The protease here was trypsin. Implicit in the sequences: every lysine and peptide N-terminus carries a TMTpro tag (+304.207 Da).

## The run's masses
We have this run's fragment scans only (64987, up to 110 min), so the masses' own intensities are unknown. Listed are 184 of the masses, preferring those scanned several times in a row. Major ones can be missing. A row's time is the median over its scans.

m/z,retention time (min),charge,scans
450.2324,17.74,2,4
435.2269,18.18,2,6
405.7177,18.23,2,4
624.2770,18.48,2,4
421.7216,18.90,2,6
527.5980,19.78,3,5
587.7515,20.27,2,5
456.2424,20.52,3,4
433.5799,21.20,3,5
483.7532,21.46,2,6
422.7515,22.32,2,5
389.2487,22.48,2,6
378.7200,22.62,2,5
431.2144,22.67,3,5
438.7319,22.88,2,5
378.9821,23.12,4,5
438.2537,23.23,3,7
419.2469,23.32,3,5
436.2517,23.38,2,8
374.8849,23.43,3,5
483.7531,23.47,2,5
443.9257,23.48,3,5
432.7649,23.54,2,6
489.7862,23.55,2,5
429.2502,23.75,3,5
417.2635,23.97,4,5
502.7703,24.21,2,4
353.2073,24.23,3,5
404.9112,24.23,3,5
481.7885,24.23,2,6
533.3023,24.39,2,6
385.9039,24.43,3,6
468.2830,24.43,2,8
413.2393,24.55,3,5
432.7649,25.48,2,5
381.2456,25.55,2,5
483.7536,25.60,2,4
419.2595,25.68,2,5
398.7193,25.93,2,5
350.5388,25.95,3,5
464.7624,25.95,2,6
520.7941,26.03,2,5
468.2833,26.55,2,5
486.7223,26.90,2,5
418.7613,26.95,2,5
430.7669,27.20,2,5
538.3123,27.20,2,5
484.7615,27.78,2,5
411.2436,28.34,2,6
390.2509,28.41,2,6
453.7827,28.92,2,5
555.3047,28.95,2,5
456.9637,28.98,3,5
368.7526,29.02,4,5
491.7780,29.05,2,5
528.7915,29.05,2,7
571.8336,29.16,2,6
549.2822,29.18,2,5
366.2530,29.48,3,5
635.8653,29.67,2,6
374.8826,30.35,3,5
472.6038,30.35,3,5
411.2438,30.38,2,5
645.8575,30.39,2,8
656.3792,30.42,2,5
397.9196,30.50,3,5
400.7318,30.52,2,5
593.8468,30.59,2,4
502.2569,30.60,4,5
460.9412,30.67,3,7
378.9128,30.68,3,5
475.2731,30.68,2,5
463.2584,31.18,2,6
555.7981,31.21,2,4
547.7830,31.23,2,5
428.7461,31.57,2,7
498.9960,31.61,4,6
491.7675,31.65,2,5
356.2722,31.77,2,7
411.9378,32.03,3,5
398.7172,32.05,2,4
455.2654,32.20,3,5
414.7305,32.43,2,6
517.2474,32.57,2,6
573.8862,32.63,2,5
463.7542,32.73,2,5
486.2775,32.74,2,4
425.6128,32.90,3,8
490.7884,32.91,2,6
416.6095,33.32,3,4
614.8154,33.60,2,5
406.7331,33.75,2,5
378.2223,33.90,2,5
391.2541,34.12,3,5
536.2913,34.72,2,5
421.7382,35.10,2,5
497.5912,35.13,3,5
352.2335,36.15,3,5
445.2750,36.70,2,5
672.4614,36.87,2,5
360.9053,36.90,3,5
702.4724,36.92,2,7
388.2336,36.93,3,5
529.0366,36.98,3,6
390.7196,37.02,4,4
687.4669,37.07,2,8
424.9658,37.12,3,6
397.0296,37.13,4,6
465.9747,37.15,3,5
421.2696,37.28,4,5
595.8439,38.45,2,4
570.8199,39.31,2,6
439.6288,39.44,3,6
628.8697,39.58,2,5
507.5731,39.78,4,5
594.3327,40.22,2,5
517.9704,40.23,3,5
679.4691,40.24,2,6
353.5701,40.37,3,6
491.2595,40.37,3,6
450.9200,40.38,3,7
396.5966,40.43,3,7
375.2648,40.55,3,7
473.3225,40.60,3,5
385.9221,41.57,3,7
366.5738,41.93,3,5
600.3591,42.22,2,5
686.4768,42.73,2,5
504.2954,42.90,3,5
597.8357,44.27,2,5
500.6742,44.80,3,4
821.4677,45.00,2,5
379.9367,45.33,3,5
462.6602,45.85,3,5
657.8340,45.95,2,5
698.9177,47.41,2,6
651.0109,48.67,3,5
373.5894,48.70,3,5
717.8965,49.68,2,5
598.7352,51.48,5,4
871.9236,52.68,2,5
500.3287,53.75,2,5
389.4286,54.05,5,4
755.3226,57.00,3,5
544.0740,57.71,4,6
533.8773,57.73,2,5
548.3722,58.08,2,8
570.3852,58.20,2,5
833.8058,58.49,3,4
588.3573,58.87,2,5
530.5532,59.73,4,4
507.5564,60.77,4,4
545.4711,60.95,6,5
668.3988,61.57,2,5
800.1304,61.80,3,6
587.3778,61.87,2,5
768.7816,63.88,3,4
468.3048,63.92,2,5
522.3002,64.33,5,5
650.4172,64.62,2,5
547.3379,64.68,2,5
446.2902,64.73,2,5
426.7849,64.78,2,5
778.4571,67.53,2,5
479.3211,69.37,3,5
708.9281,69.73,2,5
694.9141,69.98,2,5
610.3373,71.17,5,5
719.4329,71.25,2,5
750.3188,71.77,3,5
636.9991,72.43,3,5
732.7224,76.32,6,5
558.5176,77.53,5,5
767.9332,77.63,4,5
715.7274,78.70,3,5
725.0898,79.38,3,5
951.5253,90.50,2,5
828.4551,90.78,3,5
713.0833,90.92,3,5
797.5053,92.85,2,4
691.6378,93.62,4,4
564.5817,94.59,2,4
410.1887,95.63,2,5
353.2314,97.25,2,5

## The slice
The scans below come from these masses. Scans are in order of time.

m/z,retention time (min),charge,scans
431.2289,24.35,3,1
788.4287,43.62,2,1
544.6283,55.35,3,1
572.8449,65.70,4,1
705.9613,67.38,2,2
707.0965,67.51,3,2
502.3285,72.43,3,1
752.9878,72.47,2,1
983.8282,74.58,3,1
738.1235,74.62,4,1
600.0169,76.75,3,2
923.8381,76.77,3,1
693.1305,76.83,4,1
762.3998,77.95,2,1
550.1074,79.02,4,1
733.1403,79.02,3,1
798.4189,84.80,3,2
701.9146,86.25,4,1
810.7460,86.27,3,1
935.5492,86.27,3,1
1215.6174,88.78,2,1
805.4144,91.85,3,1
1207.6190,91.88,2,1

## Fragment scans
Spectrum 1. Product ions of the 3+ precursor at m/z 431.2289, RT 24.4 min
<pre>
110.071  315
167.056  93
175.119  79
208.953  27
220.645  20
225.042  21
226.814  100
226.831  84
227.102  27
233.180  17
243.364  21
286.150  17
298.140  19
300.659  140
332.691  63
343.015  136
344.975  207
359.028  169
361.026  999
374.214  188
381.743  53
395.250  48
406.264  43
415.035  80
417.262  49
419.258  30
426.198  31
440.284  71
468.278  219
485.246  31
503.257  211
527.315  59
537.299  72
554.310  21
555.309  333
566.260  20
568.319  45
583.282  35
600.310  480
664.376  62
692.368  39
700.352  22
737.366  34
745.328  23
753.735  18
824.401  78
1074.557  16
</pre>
Fragment assignments: 175.12: y1 | 374.21: y3 | 503.26: y4 | 600.31: y5 | 300.66: y5^2 | 737.37: y6 | 824.40: y7 | 468.28: b1 | 555.31: b2 | 692.37: b3 | 286.15: y2-NH3 | 485.25: y4-H2O | 583.28: y5-NH3 | 537.30: b2-H2O | 440.28: a1 | 527.32: a2 | 664.38: a3 | 227.10: PE internal | 298.14: PEA internal | 426.20: PEAQ internal | 110.07: imm H
Possible peptides:
  YSHPEAQR (0.99)

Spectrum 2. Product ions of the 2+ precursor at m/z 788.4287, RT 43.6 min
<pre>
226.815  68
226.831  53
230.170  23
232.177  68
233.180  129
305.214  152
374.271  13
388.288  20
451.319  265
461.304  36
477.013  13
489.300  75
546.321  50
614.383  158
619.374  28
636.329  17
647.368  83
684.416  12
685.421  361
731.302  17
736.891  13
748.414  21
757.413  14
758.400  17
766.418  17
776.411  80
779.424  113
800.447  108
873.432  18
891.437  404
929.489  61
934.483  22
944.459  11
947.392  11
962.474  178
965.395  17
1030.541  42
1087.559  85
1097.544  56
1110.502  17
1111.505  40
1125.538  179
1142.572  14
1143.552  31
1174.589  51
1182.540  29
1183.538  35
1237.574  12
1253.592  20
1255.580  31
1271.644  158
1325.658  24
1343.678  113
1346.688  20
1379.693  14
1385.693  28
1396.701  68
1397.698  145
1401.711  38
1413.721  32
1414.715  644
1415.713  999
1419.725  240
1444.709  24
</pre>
Fragment assignments: 451.32: y1 | 614.38: y2 | 685.42: y3 | 800.45: y4 | 929.49: y5 | 1030.54: y6 | 1087.56: y7 | 1174.59: y8 | 489.30: b2 | 546.32: b3 | 647.37: b4 | 776.41: b5 | 891.44: b6 | 962.47: b7 | 1125.54: b8 | 758.40: b5-H2O | 873.43: b6-H2O | 944.46: b7-H2O | 374.27: a1 | 461.30: a2 | 619.37: a4 | 748.41: a5 | 934.48: a7 | 1097.54: a8 | 779.42: precursor-H2O^2 | 305.21: intact tag
Possible peptides:
  PSGTEDAYK (0.99)

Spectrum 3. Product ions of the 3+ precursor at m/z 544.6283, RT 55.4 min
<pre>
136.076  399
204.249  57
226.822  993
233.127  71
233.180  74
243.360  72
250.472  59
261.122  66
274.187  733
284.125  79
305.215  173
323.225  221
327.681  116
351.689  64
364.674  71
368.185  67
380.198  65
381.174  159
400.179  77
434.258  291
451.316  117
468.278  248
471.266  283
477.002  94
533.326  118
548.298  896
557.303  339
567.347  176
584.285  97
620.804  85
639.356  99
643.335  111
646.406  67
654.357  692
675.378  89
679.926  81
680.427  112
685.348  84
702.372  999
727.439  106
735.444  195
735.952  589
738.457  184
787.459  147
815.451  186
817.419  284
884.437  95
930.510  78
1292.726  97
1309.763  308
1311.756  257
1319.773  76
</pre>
Fragment assignments: 274.19: y2 | 557.30: y5 | 654.36: y6 | 327.68: y6^2 | 817.42: y7 | 930.51: y8 | 434.26: b1 | 548.30: b2 | 702.37: b4 | 815.45: b5 | 685.35: b4-NH3 | 787.46: a5 | 233.13: YP-CO internal | 261.12: YP internal | 284.13: PAD internal | 381.17: PPAD internal | 136.08: imm Y | 305.22: intact tag
Possible peptides:
  ENPGIYPPADVR (0.99)

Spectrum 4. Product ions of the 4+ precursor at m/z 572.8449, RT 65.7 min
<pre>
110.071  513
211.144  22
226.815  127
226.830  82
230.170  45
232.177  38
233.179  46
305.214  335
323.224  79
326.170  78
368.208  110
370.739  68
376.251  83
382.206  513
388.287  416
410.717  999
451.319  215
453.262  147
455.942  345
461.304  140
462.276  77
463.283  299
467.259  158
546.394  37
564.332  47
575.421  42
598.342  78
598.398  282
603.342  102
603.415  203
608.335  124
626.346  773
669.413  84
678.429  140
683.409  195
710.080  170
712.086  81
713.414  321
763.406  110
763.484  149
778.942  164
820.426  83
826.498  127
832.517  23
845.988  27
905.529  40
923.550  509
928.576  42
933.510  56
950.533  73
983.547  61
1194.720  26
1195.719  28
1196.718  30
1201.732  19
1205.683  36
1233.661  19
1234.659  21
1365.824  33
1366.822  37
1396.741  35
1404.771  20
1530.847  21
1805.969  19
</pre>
Fragment assignments: 451.32: y1 | 713.41: y3 | 826.50: y4 | 923.55: y5 | 462.28: y5^2 | 678.43: y6^2 | 763.48: y8^2 | 376.25: b1 | 463.28: b2 | 626.35: b3 | 763.41: b4 | 382.21: b4^2 | 820.43: b5 | 410.72: b5^2 | 933.51: b6 | 467.26: b6^2 | 683.41: b7^2 | 455.94: b7^3 | 845.99: b10^2 | 564.33: b10^3 | 608.34: b3-H2O | 211.14: PL internal | 326.17: PLD internal | 546.39: LK internal | 603.42: GLK internal | 110.07: imm H | 305.21: intact tag
Possible peptides:
  ASYHGLKPLDFK (0.99)

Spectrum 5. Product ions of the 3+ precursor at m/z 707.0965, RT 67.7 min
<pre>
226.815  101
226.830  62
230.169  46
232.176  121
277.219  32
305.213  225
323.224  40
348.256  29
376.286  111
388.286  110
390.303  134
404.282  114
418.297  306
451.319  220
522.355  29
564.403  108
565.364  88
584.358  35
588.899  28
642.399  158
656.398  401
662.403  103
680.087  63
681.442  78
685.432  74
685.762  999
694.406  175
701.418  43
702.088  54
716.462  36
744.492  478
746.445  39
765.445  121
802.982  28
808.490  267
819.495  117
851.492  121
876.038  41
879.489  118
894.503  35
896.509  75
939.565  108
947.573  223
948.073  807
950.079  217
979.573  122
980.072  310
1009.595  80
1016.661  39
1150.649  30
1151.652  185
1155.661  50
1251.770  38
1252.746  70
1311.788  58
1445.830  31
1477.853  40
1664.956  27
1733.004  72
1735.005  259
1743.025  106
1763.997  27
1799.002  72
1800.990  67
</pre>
Fragment assignments: 451.32: y1 | 564.40: y2 | 808.49: y4 | 851.49: y9^2 | 418.30: b1 | 565.36: b2 | 694.41: b3 | 765.45: b4 | 879.49: b5 | 1311.79: b6 | 656.40: b6^2 | 744.49: y4-CH4SO | 819.50: y9-CH4SO^2 | 390.30: a1 | 685.76: precursor-CH4SO^3 | 701.42: precursor-NH3^3 | 305.21: intact tag
Possible peptides:
  IFEANKPM(+15.99)LK (0.99)

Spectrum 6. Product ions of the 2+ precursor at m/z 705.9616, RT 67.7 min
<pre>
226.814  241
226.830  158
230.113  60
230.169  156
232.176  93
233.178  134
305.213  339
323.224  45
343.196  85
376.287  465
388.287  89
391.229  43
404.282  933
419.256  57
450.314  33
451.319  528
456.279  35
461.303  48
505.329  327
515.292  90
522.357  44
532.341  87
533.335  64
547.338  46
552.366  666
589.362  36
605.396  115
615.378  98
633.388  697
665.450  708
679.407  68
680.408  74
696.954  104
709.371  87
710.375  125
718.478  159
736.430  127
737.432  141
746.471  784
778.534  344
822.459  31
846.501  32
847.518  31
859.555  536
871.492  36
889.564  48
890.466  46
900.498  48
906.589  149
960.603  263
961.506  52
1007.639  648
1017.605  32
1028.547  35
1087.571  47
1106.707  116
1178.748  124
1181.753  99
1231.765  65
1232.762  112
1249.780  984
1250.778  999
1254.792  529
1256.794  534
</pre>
Fragment assignments: 451.32: y1 | 552.37: y2 | 665.45: y3 | 778.53: y4 | 906.59: y5 | 1007.64: y6 | 404.28: b1 | 505.33: b2 | 633.39: b3 | 746.47: b4 | 859.56: b5 | 960.60: b6 | 889.56: y5-NH3 | 615.38: b3-H2O | 376.29: a1 | 605.40: a3 | 718.48: a4 | 696.95: precursor-H2O^2 | 230.11: TQ internal | 343.20: TQI internal | 456.28: TQIL internal | 305.21: intact tag
Possible peptides:
  VTQILTK (0.99)

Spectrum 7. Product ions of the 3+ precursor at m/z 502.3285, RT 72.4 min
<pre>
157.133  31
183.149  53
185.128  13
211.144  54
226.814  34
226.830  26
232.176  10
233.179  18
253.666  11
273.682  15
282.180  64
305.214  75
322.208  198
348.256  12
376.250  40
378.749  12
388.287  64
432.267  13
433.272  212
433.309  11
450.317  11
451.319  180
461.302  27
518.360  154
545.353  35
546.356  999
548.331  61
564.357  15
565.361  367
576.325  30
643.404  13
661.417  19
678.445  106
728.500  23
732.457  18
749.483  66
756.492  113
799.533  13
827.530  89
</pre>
Fragment assignments: 451.32: y1 | 565.36: y2 | 678.45: y3 | 749.48: y4 | 376.25: b1 | 433.27: b2 | 546.36: b3 | 643.40: b4 | 756.49: b5 | 827.53: b6 | 433.31: y1-H2O | 548.33: y2-NH3 | 661.42: y3-NH3 | 732.46: y4-NH3 | 348.26: a1 | 518.36: a3 | 728.50: a5 | 799.53: a6 | 157.13: LA-CO internal | 183.15: IP-CO internal | 185.13: LA internal | 211.14: IP internal | 282.18: PLA internal | 305.21: intact tag
Possible peptides:
  AGIPLALNK (0.99)

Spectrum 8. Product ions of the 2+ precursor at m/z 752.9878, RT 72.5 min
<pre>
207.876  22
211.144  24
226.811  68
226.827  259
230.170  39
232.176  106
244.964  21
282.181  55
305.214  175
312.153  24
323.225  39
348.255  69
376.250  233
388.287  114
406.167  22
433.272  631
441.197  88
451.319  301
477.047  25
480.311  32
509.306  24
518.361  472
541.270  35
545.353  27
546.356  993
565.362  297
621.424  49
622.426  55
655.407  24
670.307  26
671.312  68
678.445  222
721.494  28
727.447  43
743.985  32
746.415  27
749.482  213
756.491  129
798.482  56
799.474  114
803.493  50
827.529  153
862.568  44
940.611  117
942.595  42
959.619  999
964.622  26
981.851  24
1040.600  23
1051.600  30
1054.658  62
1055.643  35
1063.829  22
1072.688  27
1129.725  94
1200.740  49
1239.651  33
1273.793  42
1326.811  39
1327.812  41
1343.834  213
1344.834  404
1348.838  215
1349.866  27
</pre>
Same neutral mass as scan 7, in a different charge state and at about the same time. Recurring here: scan 7's b2, b3, b5, b6, y1, y2, y3 and y4.
Fragment assignments: 451.32: y1 | 565.36: y2 | 678.45: y3 | 749.48: y4 | 862.57: y5 | 959.62: y6 | 480.31: y6^2 | 1129.73: y8 | 376.25: b1 | 433.27: b2 | 546.36: b3 | 756.49: b5 | 827.53: b6 | 940.61: b7 | 1054.66: b8 | 942.60: y6-NH3 | 348.26: a1 | 518.36: a3 | 743.99: precursor-H2O^2 | 211.14: IP internal | 282.18: PLA internal | 509.31: PLALN internal | 305.21: intact tag
Possible peptides:
  AGIPLALNK (0.99)

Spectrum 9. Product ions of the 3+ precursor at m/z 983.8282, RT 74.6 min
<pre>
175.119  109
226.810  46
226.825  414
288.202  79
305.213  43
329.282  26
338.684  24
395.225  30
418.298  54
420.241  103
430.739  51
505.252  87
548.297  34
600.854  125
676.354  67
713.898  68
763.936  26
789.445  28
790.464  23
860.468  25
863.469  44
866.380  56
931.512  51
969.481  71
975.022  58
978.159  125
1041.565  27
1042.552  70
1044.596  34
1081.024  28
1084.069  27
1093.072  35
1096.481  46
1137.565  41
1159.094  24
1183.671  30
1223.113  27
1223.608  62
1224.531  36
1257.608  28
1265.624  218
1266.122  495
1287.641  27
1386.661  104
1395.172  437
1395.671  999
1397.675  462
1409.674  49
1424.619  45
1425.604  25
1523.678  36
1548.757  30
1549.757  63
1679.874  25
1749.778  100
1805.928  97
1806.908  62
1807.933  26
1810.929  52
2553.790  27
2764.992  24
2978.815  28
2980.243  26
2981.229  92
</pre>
Fragment assignments: 175.12: y1 | 505.25: y4 | 866.38: y7 | 1096.48: y9 | 1224.53: y10 | 1424.62: y12 | 1523.68: y13 | 1749.78: y15 | 1081.02: y19^2 | 1137.57: y20^2 | 1265.62: y23^2 | 420.24: b1 | 548.30: b3 | 676.35: b4 | 789.45: b5 | 860.47: b6 | 931.51: b7 | 1044.60: b8 | 600.85: b9^2 | 713.90: b11^2 | 863.47: b14^2 | 1042.55: b17^2 | 1093.07: b18^2 | 1223.11: b20^2 | 1183.67: b9-NH3 | 1084.07: b18-H2O^2 | 978.16: precursor-NH3^3 | 305.21: intact tag | 1223.61: b20^2 isotope | 1266.12: y23^2 isotope
Possible peptides:
  DGAQLAALRPEVAEQTETMEQAMR (0.99)

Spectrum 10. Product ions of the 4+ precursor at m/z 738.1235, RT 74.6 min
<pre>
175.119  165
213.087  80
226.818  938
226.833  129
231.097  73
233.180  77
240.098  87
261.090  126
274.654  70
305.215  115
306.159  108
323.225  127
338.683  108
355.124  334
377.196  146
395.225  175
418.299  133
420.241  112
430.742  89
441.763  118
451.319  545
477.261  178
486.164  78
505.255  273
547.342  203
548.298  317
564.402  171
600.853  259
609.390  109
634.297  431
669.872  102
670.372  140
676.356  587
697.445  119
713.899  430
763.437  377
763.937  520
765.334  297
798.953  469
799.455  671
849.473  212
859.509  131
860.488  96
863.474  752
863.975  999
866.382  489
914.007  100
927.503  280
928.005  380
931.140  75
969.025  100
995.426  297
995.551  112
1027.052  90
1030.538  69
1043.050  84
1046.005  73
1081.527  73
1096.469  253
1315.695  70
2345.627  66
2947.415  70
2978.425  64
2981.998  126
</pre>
The same neutral mass as scan 9, in a different charge state and at about the same time. Shared peaks include scan 9's b4, b9^2, b11^2, b14^2, y1, y4, y7 and y9.
Fragment assignments: 175.12: y1 | 306.16: y2 | 377.20: y3 | 505.26: y4 | 634.30: y5 | 765.33: y6 | 866.38: y7 | 995.43: y8 | 1096.47: y9 | 420.24: b1 | 477.26: b2 | 548.30: b3 | 676.36: b4 | 600.85: b9^2 | 713.90: b11^2 | 763.44: b12^2 | 798.95: b13^2 | 863.47: b14^2 | 927.50: b15^2 | 969.03: b16-H2O^2 | 213.09: TE-H2O internal | 231.10: TE internal | 261.09: ME internal | 305.22: intact tag | 763.94: b12^2 isotope | 799.46: b13^2 isotope | 863.98: b14^2 isotope | 928.01: b15^2 isotope
Possible peptides:
  DGAQLAALRPEVAEQTETMEQAMR (0.99)

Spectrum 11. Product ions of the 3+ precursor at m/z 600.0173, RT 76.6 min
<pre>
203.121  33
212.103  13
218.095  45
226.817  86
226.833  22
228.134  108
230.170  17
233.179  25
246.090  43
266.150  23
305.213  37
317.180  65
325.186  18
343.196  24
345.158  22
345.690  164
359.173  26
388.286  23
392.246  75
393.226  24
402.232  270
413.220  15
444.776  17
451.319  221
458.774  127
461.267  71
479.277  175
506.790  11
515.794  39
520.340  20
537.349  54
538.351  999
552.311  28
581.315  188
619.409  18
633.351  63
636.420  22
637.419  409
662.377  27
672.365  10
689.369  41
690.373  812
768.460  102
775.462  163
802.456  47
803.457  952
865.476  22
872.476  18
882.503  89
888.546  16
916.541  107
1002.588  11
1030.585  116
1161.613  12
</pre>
Fragment assignments: 451.32: y1 | 538.35: y2 | 637.42: y3 | 768.46: y4 | 882.50: y5 | 392.25: b1 | 479.28: b2 | 633.35: b4 | 690.37: b5 | 803.46: b6 | 916.54: b7 | 1030.59: b8 | 520.34: y2-H2O | 619.41: y3-H2O | 865.48: y5-NH3 | 461.27: b2-H2O | 672.37: b5-H2O | 662.38: a5 | 775.46: a6 | 888.55: a7 | 1002.59: a8 | 212.10: PGG internal | 218.10: NM-CO internal | 228.13: LN internal | 246.09: NM internal | 325.19: PGGL internal | 345.16: NMV internal | 359.17: LNM internal | 552.31: PGGLLN internal | 305.21: intact tag
Possible peptides:
  SSPGGLLNMVSK (0.99)

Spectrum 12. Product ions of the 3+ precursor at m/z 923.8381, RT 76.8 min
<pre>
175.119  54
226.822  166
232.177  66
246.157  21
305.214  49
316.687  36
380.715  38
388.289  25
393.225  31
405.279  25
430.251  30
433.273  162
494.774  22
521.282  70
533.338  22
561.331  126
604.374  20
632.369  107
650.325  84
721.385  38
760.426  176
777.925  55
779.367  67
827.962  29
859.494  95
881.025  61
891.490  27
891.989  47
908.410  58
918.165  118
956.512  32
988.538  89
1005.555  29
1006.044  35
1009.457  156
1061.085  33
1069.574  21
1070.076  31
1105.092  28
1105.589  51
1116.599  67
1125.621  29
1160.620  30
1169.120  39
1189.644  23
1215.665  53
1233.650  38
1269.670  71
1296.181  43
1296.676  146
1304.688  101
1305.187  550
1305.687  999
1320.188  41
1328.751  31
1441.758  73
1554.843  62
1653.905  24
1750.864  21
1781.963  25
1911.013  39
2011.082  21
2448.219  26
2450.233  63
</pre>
Fragment assignments: 175.12: y1 | 246.16: y2 | 393.23: y3 | 521.28: y4 | 650.33: y5 | 779.37: y6 | 908.41: y7 | 1009.46: y8 | 1441.76: y9 | 721.39: y9^2 | 1554.84: y10 | 777.93: y10^2 | 1653.91: y11 | 1781.96: y12 | 891.49: y12^2 | 1911.01: y13 | 1069.57: y15^2 | 1105.09: y16^2 | 1169.12: y17^2 | 433.27: b1 | 561.33: b2 | 632.37: b3 | 760.43: b4 | 859.49: b5 | 988.54: b6 | 1116.60: b7 | 1215.67: b8 | 1328.75: b9 | 881.03: b10^2 | 405.28: a1 | 533.34: a2 | 604.37: a3 | 918.17: precursor-NH3^3 | 305.21: intact tag | 891.99: y12^2 isotope | 1070.08: y15^2 isotope | 1105.59: y16^2 isotope
Possible peptides:
  QQAQVEQVLKTEEEQFAR (0.99)

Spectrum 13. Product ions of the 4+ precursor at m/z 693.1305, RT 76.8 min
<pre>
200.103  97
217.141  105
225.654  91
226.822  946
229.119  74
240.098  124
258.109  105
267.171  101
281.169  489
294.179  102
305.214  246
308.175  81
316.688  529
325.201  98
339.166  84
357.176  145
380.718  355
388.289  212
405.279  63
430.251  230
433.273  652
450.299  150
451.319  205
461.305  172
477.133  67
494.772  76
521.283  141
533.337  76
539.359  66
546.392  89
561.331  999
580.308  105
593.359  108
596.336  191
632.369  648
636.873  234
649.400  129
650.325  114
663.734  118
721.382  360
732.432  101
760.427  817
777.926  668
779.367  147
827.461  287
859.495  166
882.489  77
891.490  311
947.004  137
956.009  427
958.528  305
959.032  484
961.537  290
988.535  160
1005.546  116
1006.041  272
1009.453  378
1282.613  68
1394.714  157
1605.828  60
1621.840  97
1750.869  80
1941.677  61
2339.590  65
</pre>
Same neutral mass as scan 12, in a different charge state and at about the same time. The peaks in common include that scan's b6, y4, y5, y6, y8, y9^2, y10^2 and y12^2.
Fragment assignments: 521.28: y4 | 650.33: y5 | 779.37: y6 | 1009.45: y8 | 721.38: y9^2 | 777.93: y10^2 | 827.46: y11^2 | 891.49: y12^2 | 956.01: y13^2 | 1005.55: y14^2 | 433.27: b1 | 561.33: b2 | 632.37: b3 | 760.43: b4 | 859.50: b5 | 988.54: b6 | 882.49: y12-H2O^2 | 947.00: y13-H2O^2 | 405.28: a1 | 533.34: a2 | 732.43: a4 | 200.10: QA internal | 229.12: VE internal | 240.10: EQ-H2O internal | 258.11: EQ internal | 339.17: QVE-H2O internal | 357.18: QVE internal | 546.39: LK internal | 305.21: intact tag | 1006.04: y14^2 isotope
Possible peptides:
  QQAQVEQVLKTEEEQFAR (0.99)

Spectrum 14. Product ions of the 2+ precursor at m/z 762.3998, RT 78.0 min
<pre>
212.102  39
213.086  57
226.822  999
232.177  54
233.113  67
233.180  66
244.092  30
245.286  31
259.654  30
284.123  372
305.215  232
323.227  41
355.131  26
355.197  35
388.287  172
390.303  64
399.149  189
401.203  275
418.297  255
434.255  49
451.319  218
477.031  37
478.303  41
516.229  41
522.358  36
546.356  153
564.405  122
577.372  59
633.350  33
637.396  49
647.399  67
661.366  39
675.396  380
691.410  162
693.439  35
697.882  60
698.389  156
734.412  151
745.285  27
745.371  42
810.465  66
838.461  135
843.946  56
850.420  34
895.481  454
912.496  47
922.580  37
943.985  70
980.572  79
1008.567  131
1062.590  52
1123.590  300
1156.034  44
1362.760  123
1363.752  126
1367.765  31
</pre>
Fragment assignments: 233.11: y2 | 401.20: y4 | 516.23: y5 | 418.30: b1 | 546.36: b2 | 675.40: b3 | 838.46: b4 | 895.48: b5 | 1008.57: b6 | 1123.59: b7 | 390.30: a1 | 647.40: a3 | 810.47: a4 | 980.57: a6 | 284.12: DPA internal | 399.15: DPAD internal | 305.22: intact tag
Possible peptides:
  LQEYGIDPADV (0.99)

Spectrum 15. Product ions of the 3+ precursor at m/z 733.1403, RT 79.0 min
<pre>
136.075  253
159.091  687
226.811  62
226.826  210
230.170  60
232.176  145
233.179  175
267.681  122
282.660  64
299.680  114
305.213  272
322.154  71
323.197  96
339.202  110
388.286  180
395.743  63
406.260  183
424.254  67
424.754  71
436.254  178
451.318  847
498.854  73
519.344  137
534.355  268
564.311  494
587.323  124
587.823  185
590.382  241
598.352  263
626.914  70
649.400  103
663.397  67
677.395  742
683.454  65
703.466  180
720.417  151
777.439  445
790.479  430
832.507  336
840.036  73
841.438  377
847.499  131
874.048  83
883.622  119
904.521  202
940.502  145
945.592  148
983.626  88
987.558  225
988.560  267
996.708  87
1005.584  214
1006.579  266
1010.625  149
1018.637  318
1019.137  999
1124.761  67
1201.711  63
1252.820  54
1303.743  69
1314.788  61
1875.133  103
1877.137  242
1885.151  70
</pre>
Fragment assignments: 451.32: y1 | 883.62: y2 | 996.71: y3 | 498.85: y3^2 | 1124.76: y4 | 1252.82: y5 | 626.91: y5^2 | 683.45: y6^2 | 840.04: y9^2 | 406.26: b1 | 519.34: b2 | 590.38: b3 | 703.47: b4 | 832.51: b5 | 945.59: b6 | 1201.71: b8 | 1314.79: b9 | 874.05: b10^2 | 305.21: intact tag
Possible peptides:
  TIALELQQLKK (0.99)
Probable second peptide in the scan: MQLIGGTWYGGEM(+15.99)K, 3+, precursor 732.39. Ions: 564.31: b2 | 598.35: y2 | 677.40: b3 | 790.48: b4 | 841.44: y5 | 847.50: b5 | 904.52: b6

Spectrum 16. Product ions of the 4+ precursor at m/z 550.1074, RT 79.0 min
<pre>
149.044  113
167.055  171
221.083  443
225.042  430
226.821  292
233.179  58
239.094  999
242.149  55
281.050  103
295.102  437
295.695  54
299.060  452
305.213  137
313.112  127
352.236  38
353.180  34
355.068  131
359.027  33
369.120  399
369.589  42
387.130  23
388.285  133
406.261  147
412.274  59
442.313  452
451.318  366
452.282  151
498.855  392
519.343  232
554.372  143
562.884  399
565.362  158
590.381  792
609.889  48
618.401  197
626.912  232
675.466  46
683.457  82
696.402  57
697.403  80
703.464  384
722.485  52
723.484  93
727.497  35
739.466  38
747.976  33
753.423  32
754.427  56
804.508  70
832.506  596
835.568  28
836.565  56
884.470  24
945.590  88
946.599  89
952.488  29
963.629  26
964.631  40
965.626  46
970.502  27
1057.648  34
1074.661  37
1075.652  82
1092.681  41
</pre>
Same neutral mass as scan 15, at another charge and at about the same time. Shared peaks include scan 15's b3, b4, b5, b6, y1, y3^2, y5^2 and y6^2.
Fragment assignments: 451.32: y1 | 442.31: y2^2 | 498.86: y3^2 | 562.88: y4^2 | 626.91: y5^2 | 683.46: y6^2 | 747.98: y7^2 | 406.26: b1 | 519.34: b2 | 590.38: b3 | 703.46: b4 | 832.51: b5 | 945.59: b6 | 554.37: y4-NH3^2 | 618.40: y5-NH3^2 | 739.47: y7-NH3^2 | 675.47: a4 | 804.51: a5 | 242.15: LQ internal | 305.21: intact tag | 946.60: b6 isotope
Possible peptides:
  TIALELQQLKK (0.99)

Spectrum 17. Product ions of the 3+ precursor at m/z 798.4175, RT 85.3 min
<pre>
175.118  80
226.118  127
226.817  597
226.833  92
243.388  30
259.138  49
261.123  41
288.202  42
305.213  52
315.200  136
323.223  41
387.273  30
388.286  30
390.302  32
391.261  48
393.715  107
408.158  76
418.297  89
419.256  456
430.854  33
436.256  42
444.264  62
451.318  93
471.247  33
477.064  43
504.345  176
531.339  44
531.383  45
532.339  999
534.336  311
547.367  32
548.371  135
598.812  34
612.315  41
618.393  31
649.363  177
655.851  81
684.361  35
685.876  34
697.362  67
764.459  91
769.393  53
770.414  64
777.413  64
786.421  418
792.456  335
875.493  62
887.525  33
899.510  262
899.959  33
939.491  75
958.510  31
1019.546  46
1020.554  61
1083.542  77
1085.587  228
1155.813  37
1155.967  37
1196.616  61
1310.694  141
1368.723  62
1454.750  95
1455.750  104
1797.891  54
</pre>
Fragment assignments: 175.12: y1 | 288.20: y2 | 387.27: y3 | 534.34: y4 | 649.36: y5 | 786.42: y6 | 393.72: y6^2 | 899.51: y7 | 1085.59: y8 | 1310.69: y10 | 655.85: y10^2 | 684.36: y11^2 | 1454.75: y12 | 419.26: b1 | 532.34: b2 | 792.46: b4 | 939.49: b5 | 1083.54: b7 | 769.39: y6-NH3 | 1196.62: y9-NH3 | 598.81: y9-NH3^2 | 1797.89: y15-CH4SO | 875.49: b5-CH4SO | 1019.55: b7-CH4SO | 391.26: a1 | 504.35: a2 | 764.46: a4 | 226.12: PQ internal | 261.12: PY internal | 408.16: PYM(+15.99) internal | 305.21: intact tag | 1455.75: y12 isotope
Possible peptides:
  NIPYM(+15.99)SGPQWLHDFVLR (0.99)

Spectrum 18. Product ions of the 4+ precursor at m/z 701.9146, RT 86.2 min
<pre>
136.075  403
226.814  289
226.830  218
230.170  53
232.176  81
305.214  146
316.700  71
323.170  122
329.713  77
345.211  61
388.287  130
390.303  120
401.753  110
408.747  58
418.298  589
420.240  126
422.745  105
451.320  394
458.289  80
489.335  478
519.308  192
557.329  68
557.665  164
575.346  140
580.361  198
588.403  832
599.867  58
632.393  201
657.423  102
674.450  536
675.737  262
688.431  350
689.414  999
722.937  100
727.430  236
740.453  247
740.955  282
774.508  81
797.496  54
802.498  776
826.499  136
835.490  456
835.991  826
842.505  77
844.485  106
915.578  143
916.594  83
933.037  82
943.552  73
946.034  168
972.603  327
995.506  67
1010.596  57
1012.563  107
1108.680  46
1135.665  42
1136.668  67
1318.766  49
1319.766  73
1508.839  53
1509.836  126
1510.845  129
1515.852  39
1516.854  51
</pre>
Fragment assignments: 451.32: y1 | 580.36: y2 | 727.43: y3 | 826.50: y4 | 1012.56: y6 | 722.94: y7^2 | 835.49: y9^2 | 557.33: y9^3 | 420.24: b1 | 519.31: b2 | 632.39: b3 | 689.41: b4 | 802.50: b5 | 915.58: b6 | 972.60: b7 | 1135.67: b8 | 774.51: a5 | 844.49: PQKGE internal | 943.55: PQKGEV internal | 136.08: imm Y | 305.21: intact tag | 835.99: y9^2 isotope
Possible peptides:
  DVLGLLGYPQKGEVFEK (0.99)

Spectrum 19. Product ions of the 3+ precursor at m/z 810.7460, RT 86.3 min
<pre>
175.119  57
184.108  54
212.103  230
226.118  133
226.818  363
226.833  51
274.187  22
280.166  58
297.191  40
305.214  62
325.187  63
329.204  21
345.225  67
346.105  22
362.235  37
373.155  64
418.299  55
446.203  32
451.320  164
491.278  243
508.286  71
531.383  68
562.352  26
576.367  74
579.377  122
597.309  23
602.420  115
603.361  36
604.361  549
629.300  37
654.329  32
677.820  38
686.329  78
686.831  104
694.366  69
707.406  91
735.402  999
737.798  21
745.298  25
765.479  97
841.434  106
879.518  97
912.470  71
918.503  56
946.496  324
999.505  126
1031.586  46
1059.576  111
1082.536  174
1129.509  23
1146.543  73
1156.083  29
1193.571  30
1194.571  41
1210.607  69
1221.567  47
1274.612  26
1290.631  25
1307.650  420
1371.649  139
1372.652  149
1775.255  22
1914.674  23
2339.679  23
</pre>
Fragment assignments: 175.12: y1 | 274.19: y2 | 345.23: y3 | 508.29: y4 | 694.37: y5 | 841.43: y6 | 912.47: y7 | 999.51: y8 | 1146.54: y9 | 1371.65: y11 | 686.33: y11^2 | 362.24: b1 | 491.28: b2 | 604.36: b3 | 735.40: b4 | 946.50: b6 | 1059.58: b7 | 1082.54: y9-CH4SO | 1129.51: y9-NH3 | 1307.65: y11-CH4SO | 654.33: y11-CH4SO^2 | 677.82: y11-NH3^2 | 576.37: a3 | 707.41: a4 | 918.50: a6 | 1031.59: a7 | 184.11: PN-CO internal | 212.10: PN internal | 226.12: PQ internal | 325.19: PNI internal | 373.16: PQM(+15.99) internal | 305.21: intact tag | 686.83: y11^2 isotope | 1372.65: y11 isotope
Possible peptides:
  GEIMPNIPQM(+15.99)SAFWYAVR (0.99)

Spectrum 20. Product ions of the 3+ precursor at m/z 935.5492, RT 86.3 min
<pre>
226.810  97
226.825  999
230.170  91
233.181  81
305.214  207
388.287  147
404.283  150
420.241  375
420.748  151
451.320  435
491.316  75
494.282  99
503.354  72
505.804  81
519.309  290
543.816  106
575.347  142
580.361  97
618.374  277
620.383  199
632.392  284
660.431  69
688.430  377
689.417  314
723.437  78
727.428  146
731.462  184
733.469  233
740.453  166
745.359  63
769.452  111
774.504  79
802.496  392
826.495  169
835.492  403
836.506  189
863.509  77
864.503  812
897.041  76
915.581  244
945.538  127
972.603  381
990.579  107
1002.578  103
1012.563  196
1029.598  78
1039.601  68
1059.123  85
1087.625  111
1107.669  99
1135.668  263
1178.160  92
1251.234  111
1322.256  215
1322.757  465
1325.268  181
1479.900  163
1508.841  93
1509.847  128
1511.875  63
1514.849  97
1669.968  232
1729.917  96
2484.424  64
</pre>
The same neutral mass as scan 18, in a different charge state and at about the same time. Recurring here: scan 18's b7, b8, y1, y2, y3, y4, y6 and y9^2.
Fragment assignments: 451.32: y1 | 580.36: y2 | 727.43: y3 | 826.50: y4 | 1012.56: y6 | 1669.97: y9 | 835.49: y9^2 | 945.54: y11^2 | 420.24: b1 | 519.31: b2 | 632.39: b3 | 689.42: b4 | 802.50: b5 | 915.58: b6 | 972.60: b7 | 1135.67: b8 | 897.04: b11^2 | 1039.60: b14^2 | 491.32: a2 | 774.50: a5 | 1107.67: a8 | 305.21: intact tag
Possible peptides:
  DVLGLLGYPQKGEVFEK (0.99)

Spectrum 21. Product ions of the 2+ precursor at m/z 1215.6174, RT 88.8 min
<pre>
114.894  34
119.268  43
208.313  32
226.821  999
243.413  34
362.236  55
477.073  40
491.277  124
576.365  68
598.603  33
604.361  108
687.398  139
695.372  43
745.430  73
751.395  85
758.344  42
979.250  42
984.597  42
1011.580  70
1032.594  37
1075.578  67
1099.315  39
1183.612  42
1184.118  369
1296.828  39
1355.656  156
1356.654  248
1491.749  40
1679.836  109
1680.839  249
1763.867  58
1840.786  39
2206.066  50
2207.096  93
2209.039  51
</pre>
Same neutral mass as scan 19, in a different charge state, but 3 min later. A modification may sit on another residue here, which would move the fragments between the two sites. Shared peaks include that scan's b1, b2 and b3.
Fragment assignments: 1355.66: y11 | 1679.84: y14 | 362.24: b1 | 491.28: b2 | 604.36: b3 | 751.40: b4 | 1075.58: b7 | 687.40: b4-CH4SO | 1011.58: b7-CH4SO | 576.37: a3 | 1183.61: precursor-CH4SO^2 | 1356.65: y11 isotope
Possible peptides:
  GEIM(+15.99)PNIPQMSAFWYAVR (0.90)

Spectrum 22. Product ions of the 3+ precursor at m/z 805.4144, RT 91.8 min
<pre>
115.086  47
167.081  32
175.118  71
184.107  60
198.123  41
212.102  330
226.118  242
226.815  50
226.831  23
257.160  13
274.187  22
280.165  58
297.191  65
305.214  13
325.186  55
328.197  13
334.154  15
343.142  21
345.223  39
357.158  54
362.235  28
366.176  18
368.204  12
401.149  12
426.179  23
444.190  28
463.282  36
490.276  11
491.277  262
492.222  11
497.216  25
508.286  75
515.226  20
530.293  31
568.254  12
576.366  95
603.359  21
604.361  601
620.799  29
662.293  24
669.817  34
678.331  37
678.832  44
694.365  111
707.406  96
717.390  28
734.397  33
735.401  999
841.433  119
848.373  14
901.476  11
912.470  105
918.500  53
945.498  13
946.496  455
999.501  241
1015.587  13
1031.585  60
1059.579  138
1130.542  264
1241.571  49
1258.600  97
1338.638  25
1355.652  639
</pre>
Against scan 19, the neutral mass is about 15.99 Da lighter. The peaks in common include that scan's y1, y2, y3, y4, y5, y6, y7 and y8. Shifted by that mass, divided by the ion's charge: that scan's y9 to 1130.54, y11 to 1355.65, y11^2 to 678.33.
Fragment assignments: 175.12: y1 | 274.19: y2 | 345.22: y3 | 508.29: y4 | 694.37: y5 | 841.43: y6 | 912.47: y7 | 999.50: y8 | 1130.54: y9 | 1258.60: y10 | 1355.65: y11 | 678.33: y11^2 | 362.24: b1 | 491.28: b2 | 604.36: b3 | 735.40: b4 | 946.50: b6 | 1059.58: b7 | 257.16: y2-NH3 | 328.20: y3-NH3 | 490.28: y4-H2O | 1241.57: y10-NH3 | 620.80: y10-H2O^2 | 1338.64: y11-NH3 | 669.82: y11-NH3^2 | 717.39: b4-H2O | 463.28: a2 | 576.37: a3 | 707.41: a4 | 918.50: a6 | 1031.59: a7 | 184.11: PN-CO internal | 198.12: PQ-CO internal | 212.10: PN internal | 226.12: PQ internal | 325.19: PNI internal | 334.15: FW internal | 343.14: MPN internal | 357.16: PQM internal | 444.19: PQMS internal | 492.22: SAFW internal | 497.22: FWY internal | 515.23: PQMSA internal | 568.25: AFWY internal | 662.29: PQMSAF internal | 305.21: intact tag | 678.83: y11^2 isotope
Possible peptides:
  GEIMPNIPQMSAFWYAVR (0.99)

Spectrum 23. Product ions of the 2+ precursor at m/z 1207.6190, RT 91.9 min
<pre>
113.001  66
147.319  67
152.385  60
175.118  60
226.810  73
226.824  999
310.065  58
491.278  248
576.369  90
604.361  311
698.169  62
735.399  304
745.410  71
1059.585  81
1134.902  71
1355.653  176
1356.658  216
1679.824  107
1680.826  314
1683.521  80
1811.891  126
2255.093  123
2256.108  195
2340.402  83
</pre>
Same neutral mass as scan 22, in a different charge state and at about the same time. Recurring here: scan 22's b2, b3, b4, b7, y1 and y11.
Fragment assignments: 175.12: y1 | 1355.65: y11 | 1679.82: y14 | 491.28: b2 | 604.36: b3 | 735.40: b4 | 1059.59: b7 | 576.37: a3 | 1356.66: y11 isotope
Possible peptides:
  GEIMPNIPQMSAFWYAVR (0.90)

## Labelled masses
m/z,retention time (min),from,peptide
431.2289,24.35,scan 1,YSHPEAQR
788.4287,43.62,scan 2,PSGTEDAYK
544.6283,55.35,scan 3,ENPGIYPPADVR
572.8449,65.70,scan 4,ASYHGLKPLDFK
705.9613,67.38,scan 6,VTQILTK
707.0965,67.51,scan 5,IFEANKPM(+15.99)LK
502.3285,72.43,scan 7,AGIPLALNK
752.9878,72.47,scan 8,AGIPLALNK
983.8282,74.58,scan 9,DGAQLAALRPEVAEQTETMEQAMR
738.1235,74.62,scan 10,DGAQLAALRPEVAEQTETMEQAMR
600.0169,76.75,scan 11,SSPGGLLNMVSK
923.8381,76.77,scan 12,QQAQVEQVLKTEEEQFAR
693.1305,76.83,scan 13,QQAQVEQVLKTEEEQFAR
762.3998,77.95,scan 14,LQEYGIDPADV
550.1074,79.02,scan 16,TIALELQQLKK
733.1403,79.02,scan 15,TIALELQQLKK
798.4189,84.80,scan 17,NIPYM(+15.99)SGPQWLHDFVLR
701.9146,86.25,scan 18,DVLGLLGYPQKGEVFEK
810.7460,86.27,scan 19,GEIMPNIPQM(+15.99)SAFWYAVR
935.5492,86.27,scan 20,DVLGLLGYPQKGEVFEK
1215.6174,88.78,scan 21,GEIM(+15.99)PNIPQMSAFWYAVR
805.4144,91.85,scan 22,GEIMPNIPQMSAFWYAVR
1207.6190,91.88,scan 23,GEIMPNIPQMSAFWYAVR